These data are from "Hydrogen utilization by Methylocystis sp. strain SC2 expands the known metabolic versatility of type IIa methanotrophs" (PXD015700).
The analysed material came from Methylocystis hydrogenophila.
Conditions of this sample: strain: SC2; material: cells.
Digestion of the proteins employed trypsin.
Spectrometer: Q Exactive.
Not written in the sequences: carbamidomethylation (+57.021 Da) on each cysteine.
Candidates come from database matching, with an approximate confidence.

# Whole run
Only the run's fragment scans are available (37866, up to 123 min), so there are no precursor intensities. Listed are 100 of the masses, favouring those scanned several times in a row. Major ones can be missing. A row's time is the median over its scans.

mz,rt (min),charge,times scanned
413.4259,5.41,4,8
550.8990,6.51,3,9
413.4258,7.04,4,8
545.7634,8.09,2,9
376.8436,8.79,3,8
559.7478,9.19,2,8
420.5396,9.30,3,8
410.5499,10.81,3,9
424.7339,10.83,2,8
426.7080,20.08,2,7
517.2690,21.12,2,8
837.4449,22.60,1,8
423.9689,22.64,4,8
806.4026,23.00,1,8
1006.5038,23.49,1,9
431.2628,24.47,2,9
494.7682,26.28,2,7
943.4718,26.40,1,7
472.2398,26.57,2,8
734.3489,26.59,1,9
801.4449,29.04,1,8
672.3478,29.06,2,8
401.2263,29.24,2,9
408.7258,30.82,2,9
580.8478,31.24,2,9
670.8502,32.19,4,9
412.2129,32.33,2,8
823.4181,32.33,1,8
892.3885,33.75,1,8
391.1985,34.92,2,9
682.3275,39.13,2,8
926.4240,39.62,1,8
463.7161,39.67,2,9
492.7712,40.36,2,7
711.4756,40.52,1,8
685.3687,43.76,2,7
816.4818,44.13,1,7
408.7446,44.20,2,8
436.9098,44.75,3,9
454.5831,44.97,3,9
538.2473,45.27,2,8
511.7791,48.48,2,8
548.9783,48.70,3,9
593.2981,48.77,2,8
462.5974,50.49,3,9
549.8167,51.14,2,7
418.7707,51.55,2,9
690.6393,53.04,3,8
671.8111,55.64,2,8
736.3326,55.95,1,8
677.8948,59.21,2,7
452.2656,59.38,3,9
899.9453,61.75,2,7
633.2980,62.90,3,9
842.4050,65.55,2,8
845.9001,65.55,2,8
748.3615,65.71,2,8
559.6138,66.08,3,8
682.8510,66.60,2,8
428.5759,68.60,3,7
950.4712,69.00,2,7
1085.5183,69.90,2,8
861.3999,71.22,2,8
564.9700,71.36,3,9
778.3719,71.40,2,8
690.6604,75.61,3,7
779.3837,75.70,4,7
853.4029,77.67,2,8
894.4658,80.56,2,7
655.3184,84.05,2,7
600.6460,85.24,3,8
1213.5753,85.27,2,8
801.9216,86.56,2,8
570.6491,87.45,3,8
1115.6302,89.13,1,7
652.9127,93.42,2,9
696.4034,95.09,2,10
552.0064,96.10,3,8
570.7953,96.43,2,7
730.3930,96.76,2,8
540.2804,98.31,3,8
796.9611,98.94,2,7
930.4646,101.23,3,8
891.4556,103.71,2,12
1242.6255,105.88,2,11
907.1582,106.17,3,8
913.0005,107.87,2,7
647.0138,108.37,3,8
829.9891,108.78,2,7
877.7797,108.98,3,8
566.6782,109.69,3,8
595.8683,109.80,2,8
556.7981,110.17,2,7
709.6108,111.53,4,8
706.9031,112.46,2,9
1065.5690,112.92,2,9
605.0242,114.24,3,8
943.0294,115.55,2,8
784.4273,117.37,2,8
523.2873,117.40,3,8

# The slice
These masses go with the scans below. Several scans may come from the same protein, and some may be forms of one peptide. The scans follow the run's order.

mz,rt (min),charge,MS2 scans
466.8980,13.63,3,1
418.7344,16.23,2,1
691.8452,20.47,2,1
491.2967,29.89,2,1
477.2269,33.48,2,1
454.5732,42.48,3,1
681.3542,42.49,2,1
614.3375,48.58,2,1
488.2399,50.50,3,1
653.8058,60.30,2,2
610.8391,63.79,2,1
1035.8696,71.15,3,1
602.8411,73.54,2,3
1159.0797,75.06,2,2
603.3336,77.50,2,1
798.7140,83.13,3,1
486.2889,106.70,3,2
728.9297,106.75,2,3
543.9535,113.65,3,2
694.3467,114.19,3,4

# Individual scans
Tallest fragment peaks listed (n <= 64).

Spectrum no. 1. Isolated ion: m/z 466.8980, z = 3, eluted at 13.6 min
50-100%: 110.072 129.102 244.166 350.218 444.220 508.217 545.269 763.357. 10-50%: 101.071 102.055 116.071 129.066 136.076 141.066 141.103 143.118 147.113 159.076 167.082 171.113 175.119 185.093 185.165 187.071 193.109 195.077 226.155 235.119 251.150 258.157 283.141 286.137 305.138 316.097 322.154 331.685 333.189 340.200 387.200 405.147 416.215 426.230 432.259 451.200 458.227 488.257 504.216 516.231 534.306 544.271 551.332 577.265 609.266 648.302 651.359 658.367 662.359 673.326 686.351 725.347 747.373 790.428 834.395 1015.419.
Interpreted peaks:
* 175.12 = y1
* 322.15 = y2
* 451.20 = y3
* 508.22 = y4
* 609.27 = y5
* 305.14 = y5 2+
* 350.22 = b3
* 534.31 = b5
* 662.36 = b6
* 331.69 = b6 2+
* 790.43 = b7
* 258.16 = y2-CH4SO
* 444.22 = y4-CH4SO
* 545.27 = y5-CH4SO
* 673.33 = y6-CH4SO
* 516.23 = y9-H2O 2+
* 387.20 = b7-NH3 2+
* 185.17 = a2
* 101.07 = imm. Q
* 102.06 = imm. E
* 110.07 = imm. H
Proposed peptides:
1. VIHPSQQTGEM(+15.99)R, 0.99
From: a variant or close relative of Bifunctional O-acetylhomoserine aminocarboxypropyltransferase/cysteine synthase (EHO51_02780, A0A3G8MCE2, Methylocystis rosea)

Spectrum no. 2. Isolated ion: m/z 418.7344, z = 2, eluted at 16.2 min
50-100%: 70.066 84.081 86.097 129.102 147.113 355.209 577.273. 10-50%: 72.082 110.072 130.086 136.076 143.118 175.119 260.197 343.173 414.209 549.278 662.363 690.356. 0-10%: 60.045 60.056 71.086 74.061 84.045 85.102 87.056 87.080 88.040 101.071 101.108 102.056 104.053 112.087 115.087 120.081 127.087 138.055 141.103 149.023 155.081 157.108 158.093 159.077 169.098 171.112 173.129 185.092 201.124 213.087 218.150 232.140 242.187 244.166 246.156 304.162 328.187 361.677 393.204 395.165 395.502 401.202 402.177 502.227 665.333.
Interpreted peaks:
* 147.11 = y1
* 260.20 = y2
* 343.17 = b3
* 414.21 = b4
* 577.27 = b5
* 690.36 = b6
* 129.10 = y1-H2O
* 130.09 = y1-NH3
* 242.19 = y2-H2O
* 549.28 = a5
* 662.36 = a6
* 84.08 = imm. K-NH3
* 86.10 = imm. L/I
* 88.04 = imm. D
* 101.11 = imm. K
* 112.09 = imm. R-NH3
* 136.08 = imm. Y
Proposed peptides:
1. RADAYLK, 0.90
From: Bifunctional O-acetylhomoserine aminocarboxypropyltransferase/cysteine synthase (EHO51_02780, A0A3G8MCE2, Methylocystis rosea)

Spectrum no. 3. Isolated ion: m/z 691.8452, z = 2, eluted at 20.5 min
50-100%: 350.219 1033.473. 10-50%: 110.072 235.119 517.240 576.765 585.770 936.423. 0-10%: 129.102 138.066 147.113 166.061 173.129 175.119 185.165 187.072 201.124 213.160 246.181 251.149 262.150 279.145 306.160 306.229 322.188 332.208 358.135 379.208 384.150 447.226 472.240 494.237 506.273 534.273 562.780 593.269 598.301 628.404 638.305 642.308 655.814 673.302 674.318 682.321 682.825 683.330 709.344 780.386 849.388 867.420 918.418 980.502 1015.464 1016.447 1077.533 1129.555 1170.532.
Against scan 1, the neutral mass is about 16.00 Da lighter. Shared peaks include that scan's b3 and y1. Moved by the same mass: scan 1's y2 to 306.16, y5 to 593.27.
Interpreted peaks:
* 175.12 = y1
* 306.16 = y2
* 593.27 = y5
* 849.39 = y7
* 936.42 = y8
* 1033.47 = y9
* 517.24 = y9 2+
* 1170.53 = y10
* 585.77 = y10 2+
* 642.31 = y11 2+
* 213.16 = b2
* 350.22 = b3
* 1077.53 = b10
* 918.42 = y8-H2O
* 1015.46 = y9-H2O
* 1016.45 = y9-NH3
* 576.77 = y10-H2O 2+
* 332.21 = b3-H2O
* 185.17 = a2
* 683.33 = prec-NH3 2+
* 187.07 = int. GE
* 235.12 = int. HP
* 251.15 = int. IH
* 110.07 = imm. H
Proposed peptides:
1. VIHPSQQTGEMR, 0.99
From: a variant or close relative of Bifunctional O-acetylhomoserine aminocarboxypropyltransferase/cysteine synthase (EHO51_02780, A0A3G8MCE2, Methylocystis rosea)

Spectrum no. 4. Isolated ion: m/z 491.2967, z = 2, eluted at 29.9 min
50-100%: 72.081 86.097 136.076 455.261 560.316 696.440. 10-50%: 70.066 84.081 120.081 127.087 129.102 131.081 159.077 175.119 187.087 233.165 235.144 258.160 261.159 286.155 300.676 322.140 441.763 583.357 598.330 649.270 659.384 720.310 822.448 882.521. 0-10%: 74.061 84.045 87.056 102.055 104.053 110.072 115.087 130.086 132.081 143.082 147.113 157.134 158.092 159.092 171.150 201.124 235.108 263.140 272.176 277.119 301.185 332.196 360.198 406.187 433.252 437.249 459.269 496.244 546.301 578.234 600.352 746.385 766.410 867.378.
Interpreted peaks:
* 147.11 = y1
* 301.19 = y3
* 455.26 = y5
* 583.36 = y6
* 696.44 = y7
* 882.52 = y8
* 441.76 = y8 2+
* 286.16 = b2
* 129.10 = y1-H2O
* 130.09 = y1-NH3
* 433.25 = y8-NH3 2+
* 258.16 = a2
* 70.07 = imm. P
* 72.08 = imm. V
* 84.08 = imm. K-NH3
* 86.10 = imm. L/I
* 159.09 = imm. W
Proposed peptides:
1. VWIKPGPGK, 0.99
From: Small ribosomal subunit protein uS9 (rpsI, A0A3G8M594, Methylocystis rosea)
Looks chimeric with: SAYVTVNAR, 2+, precursor 490.76. Ions: b2 159.08, y1 175.12, b3 322.14, y3 360.20, y4 459.27, y5 560.32, y6 659.38, y7 822.45

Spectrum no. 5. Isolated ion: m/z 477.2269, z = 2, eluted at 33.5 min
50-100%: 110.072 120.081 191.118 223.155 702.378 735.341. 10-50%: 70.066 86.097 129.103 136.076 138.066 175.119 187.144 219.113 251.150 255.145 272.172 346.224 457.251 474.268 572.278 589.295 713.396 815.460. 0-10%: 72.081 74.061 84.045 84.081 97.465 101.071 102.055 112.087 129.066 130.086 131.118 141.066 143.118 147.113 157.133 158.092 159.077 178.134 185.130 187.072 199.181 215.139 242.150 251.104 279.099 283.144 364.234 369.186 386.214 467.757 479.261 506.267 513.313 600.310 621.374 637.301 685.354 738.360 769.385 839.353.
Interpreted peaks:
* 175.12 = y1
* 272.17 = y2
* 386.21 = y3
* 457.25 = y4
* 572.28 = y5
* 735.34 = y6
* 219.11 = b2
* 158.09 = y1-NH3
* 255.15 = y2-NH3
* 369.19 = y3-NH3
* 191.12 = a2
* 159.08 = int. DA-CO
* 187.07 = int. DA
* 251.10 = int. YD-CO
* 279.10 = int. YD
* 70.07 = imm. P
* 112.09 = imm. R-NH3
* 120.08 = imm. F
* 136.08 = imm. Y
Proposed peptides:
1. AFYDANPR, 0.99
From: Uncharacterized protein (LMG27198_20060, A0A9W6GTZ9, Methylocystis echinoides)

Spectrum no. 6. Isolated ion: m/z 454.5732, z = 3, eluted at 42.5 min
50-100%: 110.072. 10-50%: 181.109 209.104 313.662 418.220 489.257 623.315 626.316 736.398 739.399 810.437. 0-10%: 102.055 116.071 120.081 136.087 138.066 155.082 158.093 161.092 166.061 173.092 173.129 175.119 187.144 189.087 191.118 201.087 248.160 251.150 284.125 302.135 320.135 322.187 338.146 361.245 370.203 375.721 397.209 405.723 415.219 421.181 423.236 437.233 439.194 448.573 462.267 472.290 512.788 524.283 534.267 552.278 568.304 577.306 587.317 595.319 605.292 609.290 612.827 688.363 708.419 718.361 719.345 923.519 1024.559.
Interpreted peaks:
* 175.12 = y1
* 418.22 = y3
* 489.26 = y4
* 626.32 = y5
* 313.66 = y5 2+
* 739.40 = y6
* 370.20 = y6 2+
* 810.44 = y7
* 405.72 = y7 2+
* 923.52 = y8
* 462.27 = y8 2+
* 512.79 = y9 2+
* 577.31 = y10 2+
* 612.83 = y11 2+
* 209.10 = b2
* 338.15 = b3
* 439.19 = b4
* 552.28 = b5
* 623.32 = b6
* 736.40 = b7
* 437.23 = b8 2+
* 158.09 = y1-NH3
* 609.29 = y5-NH3
* 397.21 = y7-NH3 2+
* 568.30 = y10-H2O 2+
* 320.14 = b3-H2O
* 421.18 = b4-H2O
* 534.27 = b5-H2O
* 181.11 = a2
* 524.28 = a5
* 595.32 = a6
* 448.57 = prec-H2O 3+
* 173.09 = int. AE-CO
* 201.09 = int. AE
* 251.15 = int. LH
* 284.13 = int. AET-H2O
* 302.14 = int. AET
* 322.19 = int. ALH
* 415.22 = int. AETI
* 102.06 = imm. E
* 110.07 = imm. H
Proposed peptides:
1. HAETIALHAGWR, 0.60
2. HAETLALHAGWR, 0.35
Leucine and isoleucine cannot be told apart here.
From: Bifunctional O-acetylhomoserine aminocarboxypropyltransferase/cysteine synthase (EHO51_02780, A0A3G8MCE2, Methylocystis rosea)

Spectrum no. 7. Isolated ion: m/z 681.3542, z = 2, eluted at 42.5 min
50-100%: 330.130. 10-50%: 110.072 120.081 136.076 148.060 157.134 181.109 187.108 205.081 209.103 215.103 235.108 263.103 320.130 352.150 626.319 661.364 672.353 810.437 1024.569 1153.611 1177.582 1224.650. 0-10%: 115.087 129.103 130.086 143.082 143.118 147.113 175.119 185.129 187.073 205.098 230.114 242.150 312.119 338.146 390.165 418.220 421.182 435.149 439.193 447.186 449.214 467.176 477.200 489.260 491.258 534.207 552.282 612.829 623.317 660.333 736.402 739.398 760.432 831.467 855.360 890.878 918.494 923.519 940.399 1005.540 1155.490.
Interpreted peaks:
* 175.12 = y1
* 418.22 = y3
* 489.26 = y4
* 626.32 = y5
* 739.40 = y6
* 810.44 = y7
* 923.52 = y8
* 1024.57 = y9
* 1153.61 = y10
* 1224.65 = y11
* 612.83 = y11 2+
* 209.10 = b2
* 338.15 = b3
* 439.19 = b4
* 552.28 = b5
* 623.32 = b6
* 736.40 = b7
* 421.18 = b4-H2O
* 181.11 = a2
* 672.35 = prec-H2O 2+
* 110.07 = imm. H
Proposed peptides:
1. HAETIALHAGWR, 0.60
2. HAETLALHAGWR, 0.35
Leucine and isoleucine cannot be told apart here.
From: Bifunctional O-acetylhomoserine aminocarboxypropyltransferase/cysteine synthase (EHO51_02780, A0A3G8MCE2, Methylocystis rosea)

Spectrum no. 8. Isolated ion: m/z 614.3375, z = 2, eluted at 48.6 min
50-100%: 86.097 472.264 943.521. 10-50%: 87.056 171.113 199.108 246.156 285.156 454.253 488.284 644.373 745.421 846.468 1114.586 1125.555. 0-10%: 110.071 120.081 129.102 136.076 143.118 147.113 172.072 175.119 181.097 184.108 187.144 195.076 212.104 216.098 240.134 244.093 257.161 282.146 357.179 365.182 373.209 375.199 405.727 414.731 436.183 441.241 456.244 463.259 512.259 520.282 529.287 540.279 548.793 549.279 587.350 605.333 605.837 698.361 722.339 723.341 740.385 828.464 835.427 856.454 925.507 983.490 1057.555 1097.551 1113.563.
Interpreted peaks:
* 175.12 = y1
* 246.16 = y2
* 375.20 = y3
* 488.28 = y4
* 587.35 = y5
* 644.37 = y6
* 745.42 = y7
* 846.47 = y8
* 943.52 = y9
* 472.26 = y9 2+
* 1057.56 = y10
* 529.29 = y10 2+
* 1114.59 = y11
* 171.11 = b2
* 285.16 = b3
* 828.46 = y8-H2O
* 414.73 = y8-H2O 2+
* 925.51 = y9-H2O
* 463.26 = y9-H2O 2+
* 520.28 = y10-H2O 2+
* 1097.55 = y11-NH3
* 548.79 = y11-H2O 2+
* 549.28 = y11-NH3 2+
* 365.18 = b4-NH3
* 143.12 = a2
* 257.16 = a3
* 605.33 = prec-H2O 2+
* 172.07 = int. GN
* 181.10 = int. PT-H2O
* 184.11 = int. NP-CO
* 199.11 = int. PT
* 212.10 = int. NP
* 357.18 = int. PTTG
* 456.24 = int. PTTGV
* 86.10 = imm. L/I
* 87.06 = imm. N
Proposed peptides:
1. IGNPTTGVLEAR, 0.99
From: Bifunctional O-acetylhomoserine aminocarboxypropyltransferase/cysteine synthase (EHO51_02780, A0A3G8MCE2, Methylocystis rosea)

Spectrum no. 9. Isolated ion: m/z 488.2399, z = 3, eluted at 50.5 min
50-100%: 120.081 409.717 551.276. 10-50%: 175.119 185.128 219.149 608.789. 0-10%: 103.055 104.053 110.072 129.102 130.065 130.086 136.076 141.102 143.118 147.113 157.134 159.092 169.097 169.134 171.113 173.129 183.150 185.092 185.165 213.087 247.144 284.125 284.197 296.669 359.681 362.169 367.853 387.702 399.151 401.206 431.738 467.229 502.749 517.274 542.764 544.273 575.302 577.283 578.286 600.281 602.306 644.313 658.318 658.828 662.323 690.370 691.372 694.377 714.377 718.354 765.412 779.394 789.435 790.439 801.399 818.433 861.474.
Interpreted peaks:
* 175.12 = y1
* 296.67 = y4 2+
* 818.43 = y6
* 409.72 = y6 2+
* 467.23 = y7 2+
* 502.75 = y8 2+
* 551.28 = y9 2+
* 367.85 = y9 3+
* 608.79 = y10 2+
* 658.32 = y11 2+
* 247.14 = b2
* 362.17 = b3
* 575.30 = y4-NH3
* 801.40 = y6-NH3
* 401.21 = y6-NH3 2+
* 542.76 = y9-NH3 2+
* 600.28 = y10-NH3 2+
* 219.15 = a2
* 141.10 = int. PA-CO
* 169.10 = int. PA
* 185.09 = int. DP-CO
* 213.09 = int. DP
* 284.13 = int. DPA
* 399.15 = int. DPAD
* 644.31 = int. PENFR
* 120.08 = imm. F
Proposed peptides:
1. FVDPADPENFRR, 0.99
From: Bifunctional O-acetylhomoserine aminocarboxypropyltransferase/cysteine synthase (EHO51_02780, A0A3G8MCE2, Methylocystis rosea)

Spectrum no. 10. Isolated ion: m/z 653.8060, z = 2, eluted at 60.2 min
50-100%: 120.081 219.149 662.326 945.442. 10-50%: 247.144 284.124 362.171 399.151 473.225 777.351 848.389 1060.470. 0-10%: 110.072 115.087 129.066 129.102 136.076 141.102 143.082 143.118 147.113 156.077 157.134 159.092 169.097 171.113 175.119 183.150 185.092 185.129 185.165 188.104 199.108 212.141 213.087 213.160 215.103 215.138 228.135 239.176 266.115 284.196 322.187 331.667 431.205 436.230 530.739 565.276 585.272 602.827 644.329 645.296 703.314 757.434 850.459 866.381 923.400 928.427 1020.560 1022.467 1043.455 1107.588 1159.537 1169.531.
Compared with scan 9, the neutral mass is about 156.10 Da lighter. Recurring here: scan 9's b2, b3 and y1. Moved by the same mass, divided by the ion's charge: scan 9's y6 to 662.33 (y5 here), y6 2+ to 331.67 (y5 2+ here), y9 2+ to 473.23 (y8 2+ here), y10 2+ to 530.74 (y9 2+ here).
Interpreted peaks:
* 175.12 = y1
* 322.19 = y2
* 436.23 = y3
* 565.28 = y4
* 662.33 = y5
* 331.67 = y5 2+
* 777.35 = y6
* 848.39 = y7
* 945.44 = y8
* 473.23 = y8 2+
* 1060.47 = y9
* 530.74 = y9 2+
* 1159.54 = y10
* 247.14 = b2
* 362.17 = b3
* 219.15 = a2
* 141.10 = int. PA-CO
* 169.10 = int. PA
* 185.09 = int. DP-CO
* 213.09 = int. DP
* 215.10 = int. VD
* 284.12 = int. DPA
* 399.15 = int. DPAD
* 120.08 = imm. F
Proposed peptides:
1. FVDPADPENFR, 0.99
From: Bifunctional O-acetylhomoserine aminocarboxypropyltransferase/cysteine synthase (EHO51_02780, A0A3G8MCE2, Methylocystis rosea)

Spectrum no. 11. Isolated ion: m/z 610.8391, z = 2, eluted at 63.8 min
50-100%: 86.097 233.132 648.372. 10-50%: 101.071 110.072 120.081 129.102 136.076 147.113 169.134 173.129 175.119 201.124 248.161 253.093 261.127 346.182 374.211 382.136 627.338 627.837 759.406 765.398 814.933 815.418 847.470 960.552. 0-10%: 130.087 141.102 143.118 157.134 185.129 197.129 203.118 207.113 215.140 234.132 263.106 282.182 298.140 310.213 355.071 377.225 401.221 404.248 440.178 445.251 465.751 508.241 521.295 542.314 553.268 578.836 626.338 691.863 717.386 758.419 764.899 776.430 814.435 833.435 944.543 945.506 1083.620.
Interpreted peaks:
* 147.11 = y1
* 248.16 = y2
* 404.25 = y4
* 648.37 = y6
* 776.43 = y7
* 847.47 = y8
* 960.55 = y9
* 261.13 = b2
* 374.21 = b3
* 445.25 = b4
* 129.10 = y1-H2O
* 130.09 = y1-NH3
* 758.42 = y7-H2O
* 759.41 = y7-NH3
* 197.13 = b2-CH4SO
* 310.21 = b3-CH4SO
* 233.13 = a2
* 157.13 = int. LA-CO
* 173.13 = int. VT-CO
* 185.13 = int. LA
* 201.12 = int. VT
* 401.22 = int. PFGV
* 86.10 = imm. L/I
* 101.07 = imm. Q
* 120.08 = imm. F
Proposed peptides:
1. M(+15.99)ILAQPFGVTK, 0.99
From: Small ribosomal subunit protein uS9 (rpsI, A0A3G8M594, Methylocystis rosea)

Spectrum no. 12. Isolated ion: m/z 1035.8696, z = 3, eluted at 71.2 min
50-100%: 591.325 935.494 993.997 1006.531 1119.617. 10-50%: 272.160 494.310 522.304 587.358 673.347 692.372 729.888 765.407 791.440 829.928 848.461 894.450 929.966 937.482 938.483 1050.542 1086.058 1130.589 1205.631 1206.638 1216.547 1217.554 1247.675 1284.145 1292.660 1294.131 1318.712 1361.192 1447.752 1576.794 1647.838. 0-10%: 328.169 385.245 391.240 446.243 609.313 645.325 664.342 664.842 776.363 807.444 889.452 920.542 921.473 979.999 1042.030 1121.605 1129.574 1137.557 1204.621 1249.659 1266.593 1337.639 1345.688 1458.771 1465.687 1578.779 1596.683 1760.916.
Interpreted peaks:
* 591.33 = y5
* 692.37 = y6
* 848.46 = y8
* 935.49 = y9
* 1006.53 = y10
* 1119.62 = y11
* 1247.68 = y12
* 1318.71 = y13
* 1447.75 = y14
* 1576.79 = y15
* 1647.84 = y16
* 1760.92 = y17
* 1292.66 = y25 2+
* 1361.19 = y26 2+
* 272.16 = b3
* 385.25 = b4
* 522.30 = b5
* 791.44 = b8
* 1130.59 = b11
* 609.31 = b12 2+
* 1345.69 = b13
* 673.35 = b13 2+
* 1458.77 = b14
* 729.89 = b14 2+
* 765.41 = b15 2+
* 829.93 = b16 2+
* 894.45 = b17 2+
* 929.97 = b18 2+
* 994.00 = b19 2+
* 1050.54 = b20 2+
* 1086.06 = b21 2+
* 1129.57 = b22 2+
* 980.00 = y19-NH3 2+
* 1284.15 = y25-NH3 2+
* 664.34 = b13-H2O 2+
* 1042.03 = b20-NH3 2+
* 494.31 = a5
* 664.84 = b13-H2O 2+ iso1
Proposed peptides:
1. SLAIHPATTTHSQLAEEAQLASGVTPGYVR, 0.99
From: Bifunctional O-acetylhomoserine aminocarboxypropyltransferase/cysteine synthase (EHO51_02780, A0A3G8MCE2, Methylocystis rosea)

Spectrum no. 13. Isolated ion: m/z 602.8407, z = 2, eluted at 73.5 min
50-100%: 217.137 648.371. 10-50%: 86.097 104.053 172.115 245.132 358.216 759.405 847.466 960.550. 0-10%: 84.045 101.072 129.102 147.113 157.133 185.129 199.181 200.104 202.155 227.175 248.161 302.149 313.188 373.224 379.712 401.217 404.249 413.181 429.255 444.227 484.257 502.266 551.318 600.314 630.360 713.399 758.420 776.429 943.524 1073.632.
Compared with scan 11, the neutral mass is about 16.00 Da lighter. Recurring here: scan 11's y1, y2, y4, y6, y7, y8 and y9. Moved by the same mass: scan 11's b2 to 245.13, b3 to 358.22, b4 to 429.26.
Interpreted peaks:
* 147.11 = y1
* 248.16 = y2
* 404.25 = y4
* 551.32 = y5
* 648.37 = y6
* 776.43 = y7
* 847.47 = y8
* 960.55 = y9
* 1073.63 = y10
* 245.13 = b2
* 358.22 = b3
* 429.26 = b4
* 129.10 = y1-H2O
* 630.36 = y6-H2O
* 758.42 = y7-H2O
* 759.41 = y7-NH3
* 379.71 = y7-H2O 2+
* 943.52 = y9-NH3
* 217.14 = a2
* 157.13 = int. LA-CO
* 185.13 = int. LA
* 199.18 = int. IL-CO
* 200.10 = int. AQ
* 227.18 = int. IL
* 302.15 = int. PFG
* 313.19 = int. LAQ
* 401.22 = int. PFGV
* 444.23 = int. AQPF
* 502.27 = int. PFGVT
* 84.05 = imm. Q-NH3
* 86.10 = imm. L/I
* 101.07 = imm. Q
* 104.05 = imm. M
Proposed peptides:
1. MILAQPFGVTK, 0.99
From: Small ribosomal subunit protein uS9 (rpsI, A0A3G8M594, Methylocystis rosea)

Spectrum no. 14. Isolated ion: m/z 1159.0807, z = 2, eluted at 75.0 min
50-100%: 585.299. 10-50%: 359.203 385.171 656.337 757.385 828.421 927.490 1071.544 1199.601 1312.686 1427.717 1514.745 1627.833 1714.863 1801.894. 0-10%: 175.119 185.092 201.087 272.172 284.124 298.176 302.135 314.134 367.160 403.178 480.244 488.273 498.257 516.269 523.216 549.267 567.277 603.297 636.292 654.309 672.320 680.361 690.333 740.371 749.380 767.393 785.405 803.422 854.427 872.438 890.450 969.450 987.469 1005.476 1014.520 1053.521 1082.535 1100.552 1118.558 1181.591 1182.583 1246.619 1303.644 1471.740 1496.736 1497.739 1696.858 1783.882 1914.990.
Interpreted peaks:
* 175.12 = y1
* 272.17 = y2
* 359.20 = y3
* 585.30 = y5
* 656.34 = y6
* 757.39 = y7
* 828.42 = y8
* 927.49 = y9
* 1014.52 = y10
* 1071.54 = y11
* 1199.60 = y12
* 1312.69 = y13
* 1427.72 = y14
* 1514.75 = y15
* 1627.83 = y16
* 1714.86 = y17
* 1801.89 = y18
* 1914.99 = y19
* 302.14 = b3
* 403.18 = b4
* 516.27 = b5
* 603.30 = b6
* 690.33 = b7
* 803.42 = b8
* 890.45 = b9
* 1005.48 = b10
* 1118.56 = b11
* 1246.62 = b12
* 1303.64 = b13
* 1181.59 = y12-H2O
* 1182.58 = y12-NH3
* 1496.74 = y15-H2O
* 1696.86 = y17-H2O
* 1783.88 = y18-H2O
* 284.12 = b3-H2O
* 385.17 = b4-H2O
* 498.26 = b5-H2O
* 672.32 = b7-H2O
* 785.41 = b8-H2O
* 872.44 = b9-H2O
* 987.47 = b10-H2O
* 1100.55 = b11-H2O
* 1471.74 = b15-H2O
* 488.27 = a5
* 185.09 = int. SP
* 314.13 = int. PES
* 1497.74 = y15-H2O iso1
Proposed peptides:
1. AE(+14.02)STLSSLSDLQGSVATAPESPR, 0.55
From: Small ribosomal subunit protein uS9 (rpsI, A0A3G8M594, Methylocystis rosea), if the peptide is right

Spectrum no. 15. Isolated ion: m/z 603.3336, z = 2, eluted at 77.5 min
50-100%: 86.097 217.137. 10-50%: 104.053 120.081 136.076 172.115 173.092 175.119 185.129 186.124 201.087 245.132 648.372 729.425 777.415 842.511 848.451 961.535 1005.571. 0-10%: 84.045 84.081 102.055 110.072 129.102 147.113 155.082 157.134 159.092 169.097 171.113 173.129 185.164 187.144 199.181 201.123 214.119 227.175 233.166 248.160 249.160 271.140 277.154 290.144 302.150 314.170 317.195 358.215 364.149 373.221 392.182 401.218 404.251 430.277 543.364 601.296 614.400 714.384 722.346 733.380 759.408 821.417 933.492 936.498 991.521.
Compared with scan 13, the neutral mass is about 0.99 Da heavier. Recurring here: that scan's b2, b3, y1, y2, y4 and y6. Moved by the same mass: that scan's y7 to 777.42, y8 to 848.45, y9 to 961.54.
Interpreted peaks:
* 147.11 = y1
* 248.16 = y2
* 404.25 = y4
* 648.37 = y6
* 777.42 = y7
* 848.45 = y8
* 961.54 = y9
* 245.13 = b2
* 358.22 = b3
* 129.10 = y1-H2O
* 759.41 = y7-H2O
* 217.14 = a2
* 157.13 = int. LA-CO
* 173.09 = int. AQ(+0.98)-CO
* 173.13 = int. VT-CO
* 185.13 = int. LA
* 199.18 = int. IL-CO
* 201.09 = int. AQ(+0.98)
* 201.12 = int. VT
* 227.18 = int. IL
* 302.15 = int. PFG
* 314.17 = int. LAQ(+0.98)
* 401.22 = int. PFGV
* 84.08 = imm. K-NH3
* 86.10 = imm. L/I
* 104.05 = imm. M
* 120.08 = imm. F
Proposed peptides:
1. MILAQ(+0.98)PFGVTK, 0.99
From: Small ribosomal subunit protein uS9 (rpsI, A0A3G8M594, Methylocystis rosea)

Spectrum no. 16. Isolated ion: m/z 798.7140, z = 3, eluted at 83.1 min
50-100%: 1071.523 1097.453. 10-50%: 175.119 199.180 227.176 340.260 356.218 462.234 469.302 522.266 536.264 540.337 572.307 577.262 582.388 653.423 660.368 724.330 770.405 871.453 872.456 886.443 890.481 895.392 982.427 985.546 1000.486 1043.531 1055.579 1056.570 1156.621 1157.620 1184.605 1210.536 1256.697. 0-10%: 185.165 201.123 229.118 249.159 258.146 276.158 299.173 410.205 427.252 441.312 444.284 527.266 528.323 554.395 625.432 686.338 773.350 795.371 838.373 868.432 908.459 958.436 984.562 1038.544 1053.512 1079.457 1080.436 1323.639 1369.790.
Interpreted peaks:
* 276.16 = y2
* 462.23 = y3
* 577.26 = y4
* 724.33 = y5
* 838.37 = y6
* 895.39 = y7
* 982.43 = y8
* 1097.45 = y9
* 1210.54 = y10
* 886.44 = b9
* 1000.49 = b11
* 1071.52 = b12
* 536.26 = b12 2+
* 1184.61 = b13
* 258.15 = y2-H2O
* 1080.44 = y9-NH3
* 868.43 = b9-H2O
* 1053.51 = b12-H2O
* 958.44 = b20-NH3 2+
* 249.16 = a2
* 1043.53 = a12
* 199.18 = int. II-CO
* 201.12 = int. SI
* 227.18 = int. II
* 229.12 = int. ID
* 299.17 = int. IGGA
Proposed peptides:
1. YLGGHGTSIGGAIIDSGNFDWEK, 0.99
From: Bifunctional O-acetylhomoserine aminocarboxypropyltransferase/cysteine synthase (EHO51_02780, A0A3G8MCE2, Methylocystis rosea)

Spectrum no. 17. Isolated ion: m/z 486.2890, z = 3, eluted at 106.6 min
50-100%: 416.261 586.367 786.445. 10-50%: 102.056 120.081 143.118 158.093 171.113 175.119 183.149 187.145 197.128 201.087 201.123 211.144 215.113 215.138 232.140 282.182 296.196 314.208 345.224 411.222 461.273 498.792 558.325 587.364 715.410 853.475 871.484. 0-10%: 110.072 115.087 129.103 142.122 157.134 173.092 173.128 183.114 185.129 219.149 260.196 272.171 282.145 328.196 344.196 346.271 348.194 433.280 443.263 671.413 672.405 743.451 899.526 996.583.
Interpreted peaks:
* 175.12 = y1
* 232.14 = y2
* 345.22 = y3
* 416.26 = y4
* 586.37 = y6
* 715.41 = y7
* 786.45 = y8
* 899.53 = y9
* 996.58 = y10
* 498.79 = y10 2+
* 215.14 = b2
* 314.21 = b3
* 461.27 = b4
* 558.33 = b5
* 671.41 = b6
* 871.48 = b8
* 158.09 = y1-NH3
* 215.11 = y2-NH3
* 328.20 = y3-NH3
* 197.13 = b2-H2O
* 296.20 = b3-H2O
* 443.26 = b4-H2O
* 853.48 = b8-H2O
* 187.15 = a2
* 433.28 = a4
* 143.12 = int. VA-CO
* 157.13 = int. IA-CO
* 171.11 = int. VA
* 173.09 = int. AE-CO
* 173.13 = int. TV-CO
* 183.11 = int. TV-H2O
* 183.15 = int. PI-CO
* 185.13 = int. IA
* 201.09 = int. AE
* 201.12 = int. TV
* 211.14 = int. PI
* 282.18 = int. PIA
* 344.20 = int. VFP
* 348.19 = int. TVF
* 411.22 = int. PIAE
* 102.06 = imm. E
* 120.08 = imm. F
Proposed peptides:
1. LTVFPIAEVAAIGR, 0.99
From: Bifunctional O-acetylhomoserine aminocarboxypropyltransferase/cysteine synthase (EHO51_02780, A0A3G8MCE2, Methylocystis rosea)

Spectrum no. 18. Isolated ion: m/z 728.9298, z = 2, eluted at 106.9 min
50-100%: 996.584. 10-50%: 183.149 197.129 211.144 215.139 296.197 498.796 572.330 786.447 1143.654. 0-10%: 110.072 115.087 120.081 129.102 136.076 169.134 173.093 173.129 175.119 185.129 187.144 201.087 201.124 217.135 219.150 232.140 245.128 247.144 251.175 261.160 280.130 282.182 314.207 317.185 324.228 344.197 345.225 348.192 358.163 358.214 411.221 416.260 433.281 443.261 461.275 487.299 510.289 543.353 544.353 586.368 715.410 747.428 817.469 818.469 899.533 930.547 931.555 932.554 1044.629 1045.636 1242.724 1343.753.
The same neutral mass as scan 17, at another charge and at about the same time. Recurring here: that scan's y3, y4, y6, y7, y8, y9, y10 and y10 2+.
Interpreted peaks:
* 175.12 = y1
* 232.14 = y2
* 345.23 = y3
* 416.26 = y4
* 487.30 = y5
* 586.37 = y6
* 715.41 = y7
* 786.45 = y8
* 899.53 = y9
* 996.58 = y10
* 498.80 = y10 2+
* 1143.65 = y11
* 572.33 = y11 2+
* 1242.72 = y12
* 215.14 = b2
* 314.21 = b3
* 461.28 = b4
* 197.13 = b2-H2O
* 296.20 = b3-H2O
* 443.26 = b4-H2O
* 187.14 = a2
* 433.28 = a4
* 173.09 = int. AE-CO
* 173.13 = int. TV-CO
* 183.15 = int. PI-CO
* 185.13 = int. IA
* 201.09 = int. AE
* 201.12 = int. TV
* 211.14 = int. PI
* 217.14 = int. FP-CO
* 219.15 = int. VF-CO
* 245.13 = int. FP
* 247.14 = int. VF
* 282.18 = int. PIA
* 344.20 = int. VFP
* 348.19 = int. TVF
* 358.21 = int. FPI
* 411.22 = int. PIAE
* 510.29 = int. PIAEV
* 120.08 = imm. F
Proposed peptides:
1. LTVFPIAEVAAIGR, 0.99
From: Bifunctional O-acetylhomoserine aminocarboxypropyltransferase/cysteine synthase (EHO51_02780, A0A3G8MCE2, Methylocystis rosea)

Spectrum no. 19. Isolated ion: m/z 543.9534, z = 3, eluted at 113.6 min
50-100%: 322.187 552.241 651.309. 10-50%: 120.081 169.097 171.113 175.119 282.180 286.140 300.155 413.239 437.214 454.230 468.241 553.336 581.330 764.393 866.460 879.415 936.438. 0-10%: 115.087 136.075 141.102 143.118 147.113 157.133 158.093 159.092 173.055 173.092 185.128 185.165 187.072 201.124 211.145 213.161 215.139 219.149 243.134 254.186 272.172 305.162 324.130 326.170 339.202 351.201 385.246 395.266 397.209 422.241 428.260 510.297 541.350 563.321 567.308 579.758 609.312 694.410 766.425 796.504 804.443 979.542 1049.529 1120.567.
Interpreted peaks: none made
Proposed peptides: not identified

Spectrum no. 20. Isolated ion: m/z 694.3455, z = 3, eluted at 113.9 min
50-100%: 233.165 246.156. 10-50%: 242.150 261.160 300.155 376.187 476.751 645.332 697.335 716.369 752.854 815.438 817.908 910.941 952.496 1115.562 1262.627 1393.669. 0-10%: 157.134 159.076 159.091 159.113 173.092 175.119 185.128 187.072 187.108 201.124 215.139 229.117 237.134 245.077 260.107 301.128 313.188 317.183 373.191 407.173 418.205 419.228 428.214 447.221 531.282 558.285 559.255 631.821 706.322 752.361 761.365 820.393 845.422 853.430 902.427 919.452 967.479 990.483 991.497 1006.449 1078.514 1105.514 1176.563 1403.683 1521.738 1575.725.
Interpreted peaks:
* 175.12 = y1
* 246.16 = y2
* 418.21 = y4
* 645.33 = y6
* 716.37 = y7
* 815.44 = y8
* 952.50 = y9
* 476.75 = y9 2+
* 1115.56 = y10
* 558.29 = y10 2+
* 1262.63 = y11
* 631.82 = y11 2+
* 1393.67 = y12
* 697.34 = y12 2+
* 1521.74 = y13
* 761.37 = y13 2+
* 817.91 = y14 2+
* 853.43 = y15 2+
* 910.94 = y16 2+
* 967.48 = y17 2+
* 261.16 = b2
* 376.19 = b3
* 447.22 = b4
* 752.36 = y13-H2O 2+
* 752.85 = y13-NH3 2+
* 902.43 = y16-NH3 2+
* 233.17 = a2
* 419.23 = a4
* 157.13 = int. AL-CO
* 159.08 = int. DA-CO
* 185.13 = int. AL
* 187.07 = int. DA
* 201.12 = int. ID-CO
* 229.12 = int. ID
* 237.13 = int. HV
* 242.15 = int. LQ
* 260.11 = int. QM
* 300.16 = int. IDA
* 301.13 = int. YH
* 313.19 = int. ALQ
* 373.19 = int. LQM
* 407.17 = int. QMF
* 428.21 = int. DALQ
Proposed peptides:
1. FIDALQMFYHVANIGDAR, 0.99
From: Bifunctional O-acetylhomoserine aminocarboxypropyltransferase/cysteine synthase (EHO51_02780, A0A3G8MCE2, Methylocystis rosea)

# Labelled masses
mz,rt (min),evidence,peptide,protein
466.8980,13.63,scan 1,VIHPSQQTGEM(+15.99)R,a variant or close relative of Bifunctional O-acetylhomoserine aminocarboxypropyltransferase/cysteine synthase (A0A3G8MCE2)
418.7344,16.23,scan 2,RADAYLK,Bifunctional O-acetylhomoserine aminocarboxypropyltransferase/cysteine synthase (A0A3G8MCE2)
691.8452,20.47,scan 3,VIHPSQQTGEMR,a variant or close relative of Bifunctional O-acetylhomoserine aminocarboxypropyltransferase/cysteine synthase (A0A3G8MCE2)
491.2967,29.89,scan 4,VWIKPGPGK,rpsI
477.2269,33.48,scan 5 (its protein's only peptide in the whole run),AFYDANPR,Uncharacterized protein (A0A9W6GTZ9) (rests on one peptide)
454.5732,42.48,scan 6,HAETIALHAGWR (I or L uncertain),Bifunctional O-acetylhomoserine aminocarboxypropyltransferase/cysteine synthase (A0A3G8MCE2)
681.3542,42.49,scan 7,HAETIALHAGWR (I or L uncertain),Bifunctional O-acetylhomoserine aminocarboxypropyltransferase/cysteine synthase (A0A3G8MCE2)
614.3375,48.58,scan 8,IGNPTTGVLEAR,Bifunctional O-acetylhomoserine aminocarboxypropyltransferase/cysteine synthase (A0A3G8MCE2)
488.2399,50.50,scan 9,FVDPADPENFRR,Bifunctional O-acetylhomoserine aminocarboxypropyltransferase/cysteine synthase (A0A3G8MCE2)
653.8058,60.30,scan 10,FVDPADPENFR,Bifunctional O-acetylhomoserine aminocarboxypropyltransferase/cysteine synthase (A0A3G8MCE2)
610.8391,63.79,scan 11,M(+15.99)ILAQPFGVTK,rpsI
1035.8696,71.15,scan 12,SLAIHPATTTHSQLAEEAQLASGVTPGYVR,Bifunctional O-acetylhomoserine aminocarboxypropyltransferase/cysteine synthase (A0A3G8MCE2)
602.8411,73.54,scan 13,MILAQPFGVTK,rpsI
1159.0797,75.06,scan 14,AE(+14.02)STLSSLSDLQGSVATAPESPR (uncertain),"rpsI, if the peptide is right"
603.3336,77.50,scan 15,MILAQ(+0.98)PFGVTK,rpsI
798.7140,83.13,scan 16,YLGGHGTSIGGAIIDSGNFDWEK,Bifunctional O-acetylhomoserine aminocarboxypropyltransferase/cysteine synthase (A0A3G8MCE2)
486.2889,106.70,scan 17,LTVFPIAEVAAIGR,Bifunctional O-acetylhomoserine aminocarboxypropyltransferase/cysteine synthase (A0A3G8MCE2)
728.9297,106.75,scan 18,LTVFPIAEVAAIGR,Bifunctional O-acetylhomoserine aminocarboxypropyltransferase/cysteine synthase (A0A3G8MCE2)
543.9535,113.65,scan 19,unlabelled,-
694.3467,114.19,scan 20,FIDALQMFYHVANIGDAR,Bifunctional O-acetylhomoserine aminocarboxypropyltransferase/cysteine synthase (A0A3G8MCE2)

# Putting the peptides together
- Scans 1, 2, 3, 6, 7, 8, 9, 10, 12, 16, 17, 18 and 20: 10 peptides of Bifunctional O-acetylhomoserine aminocarboxypropyltransferase/cysteine synthase (EHO51_02780, A0A3G8MCE2, Methylocystis rosea) or of its close relatives.
- Scans 4, 11, 13 and 15: 2 peptides of Small ribosomal subunit protein uS9 (rpsI, A0A3G8M594, Methylocystis rosea). These scans cover residues 48-56 and 75-85 of its 159 residues. Scan 14 may belong here too.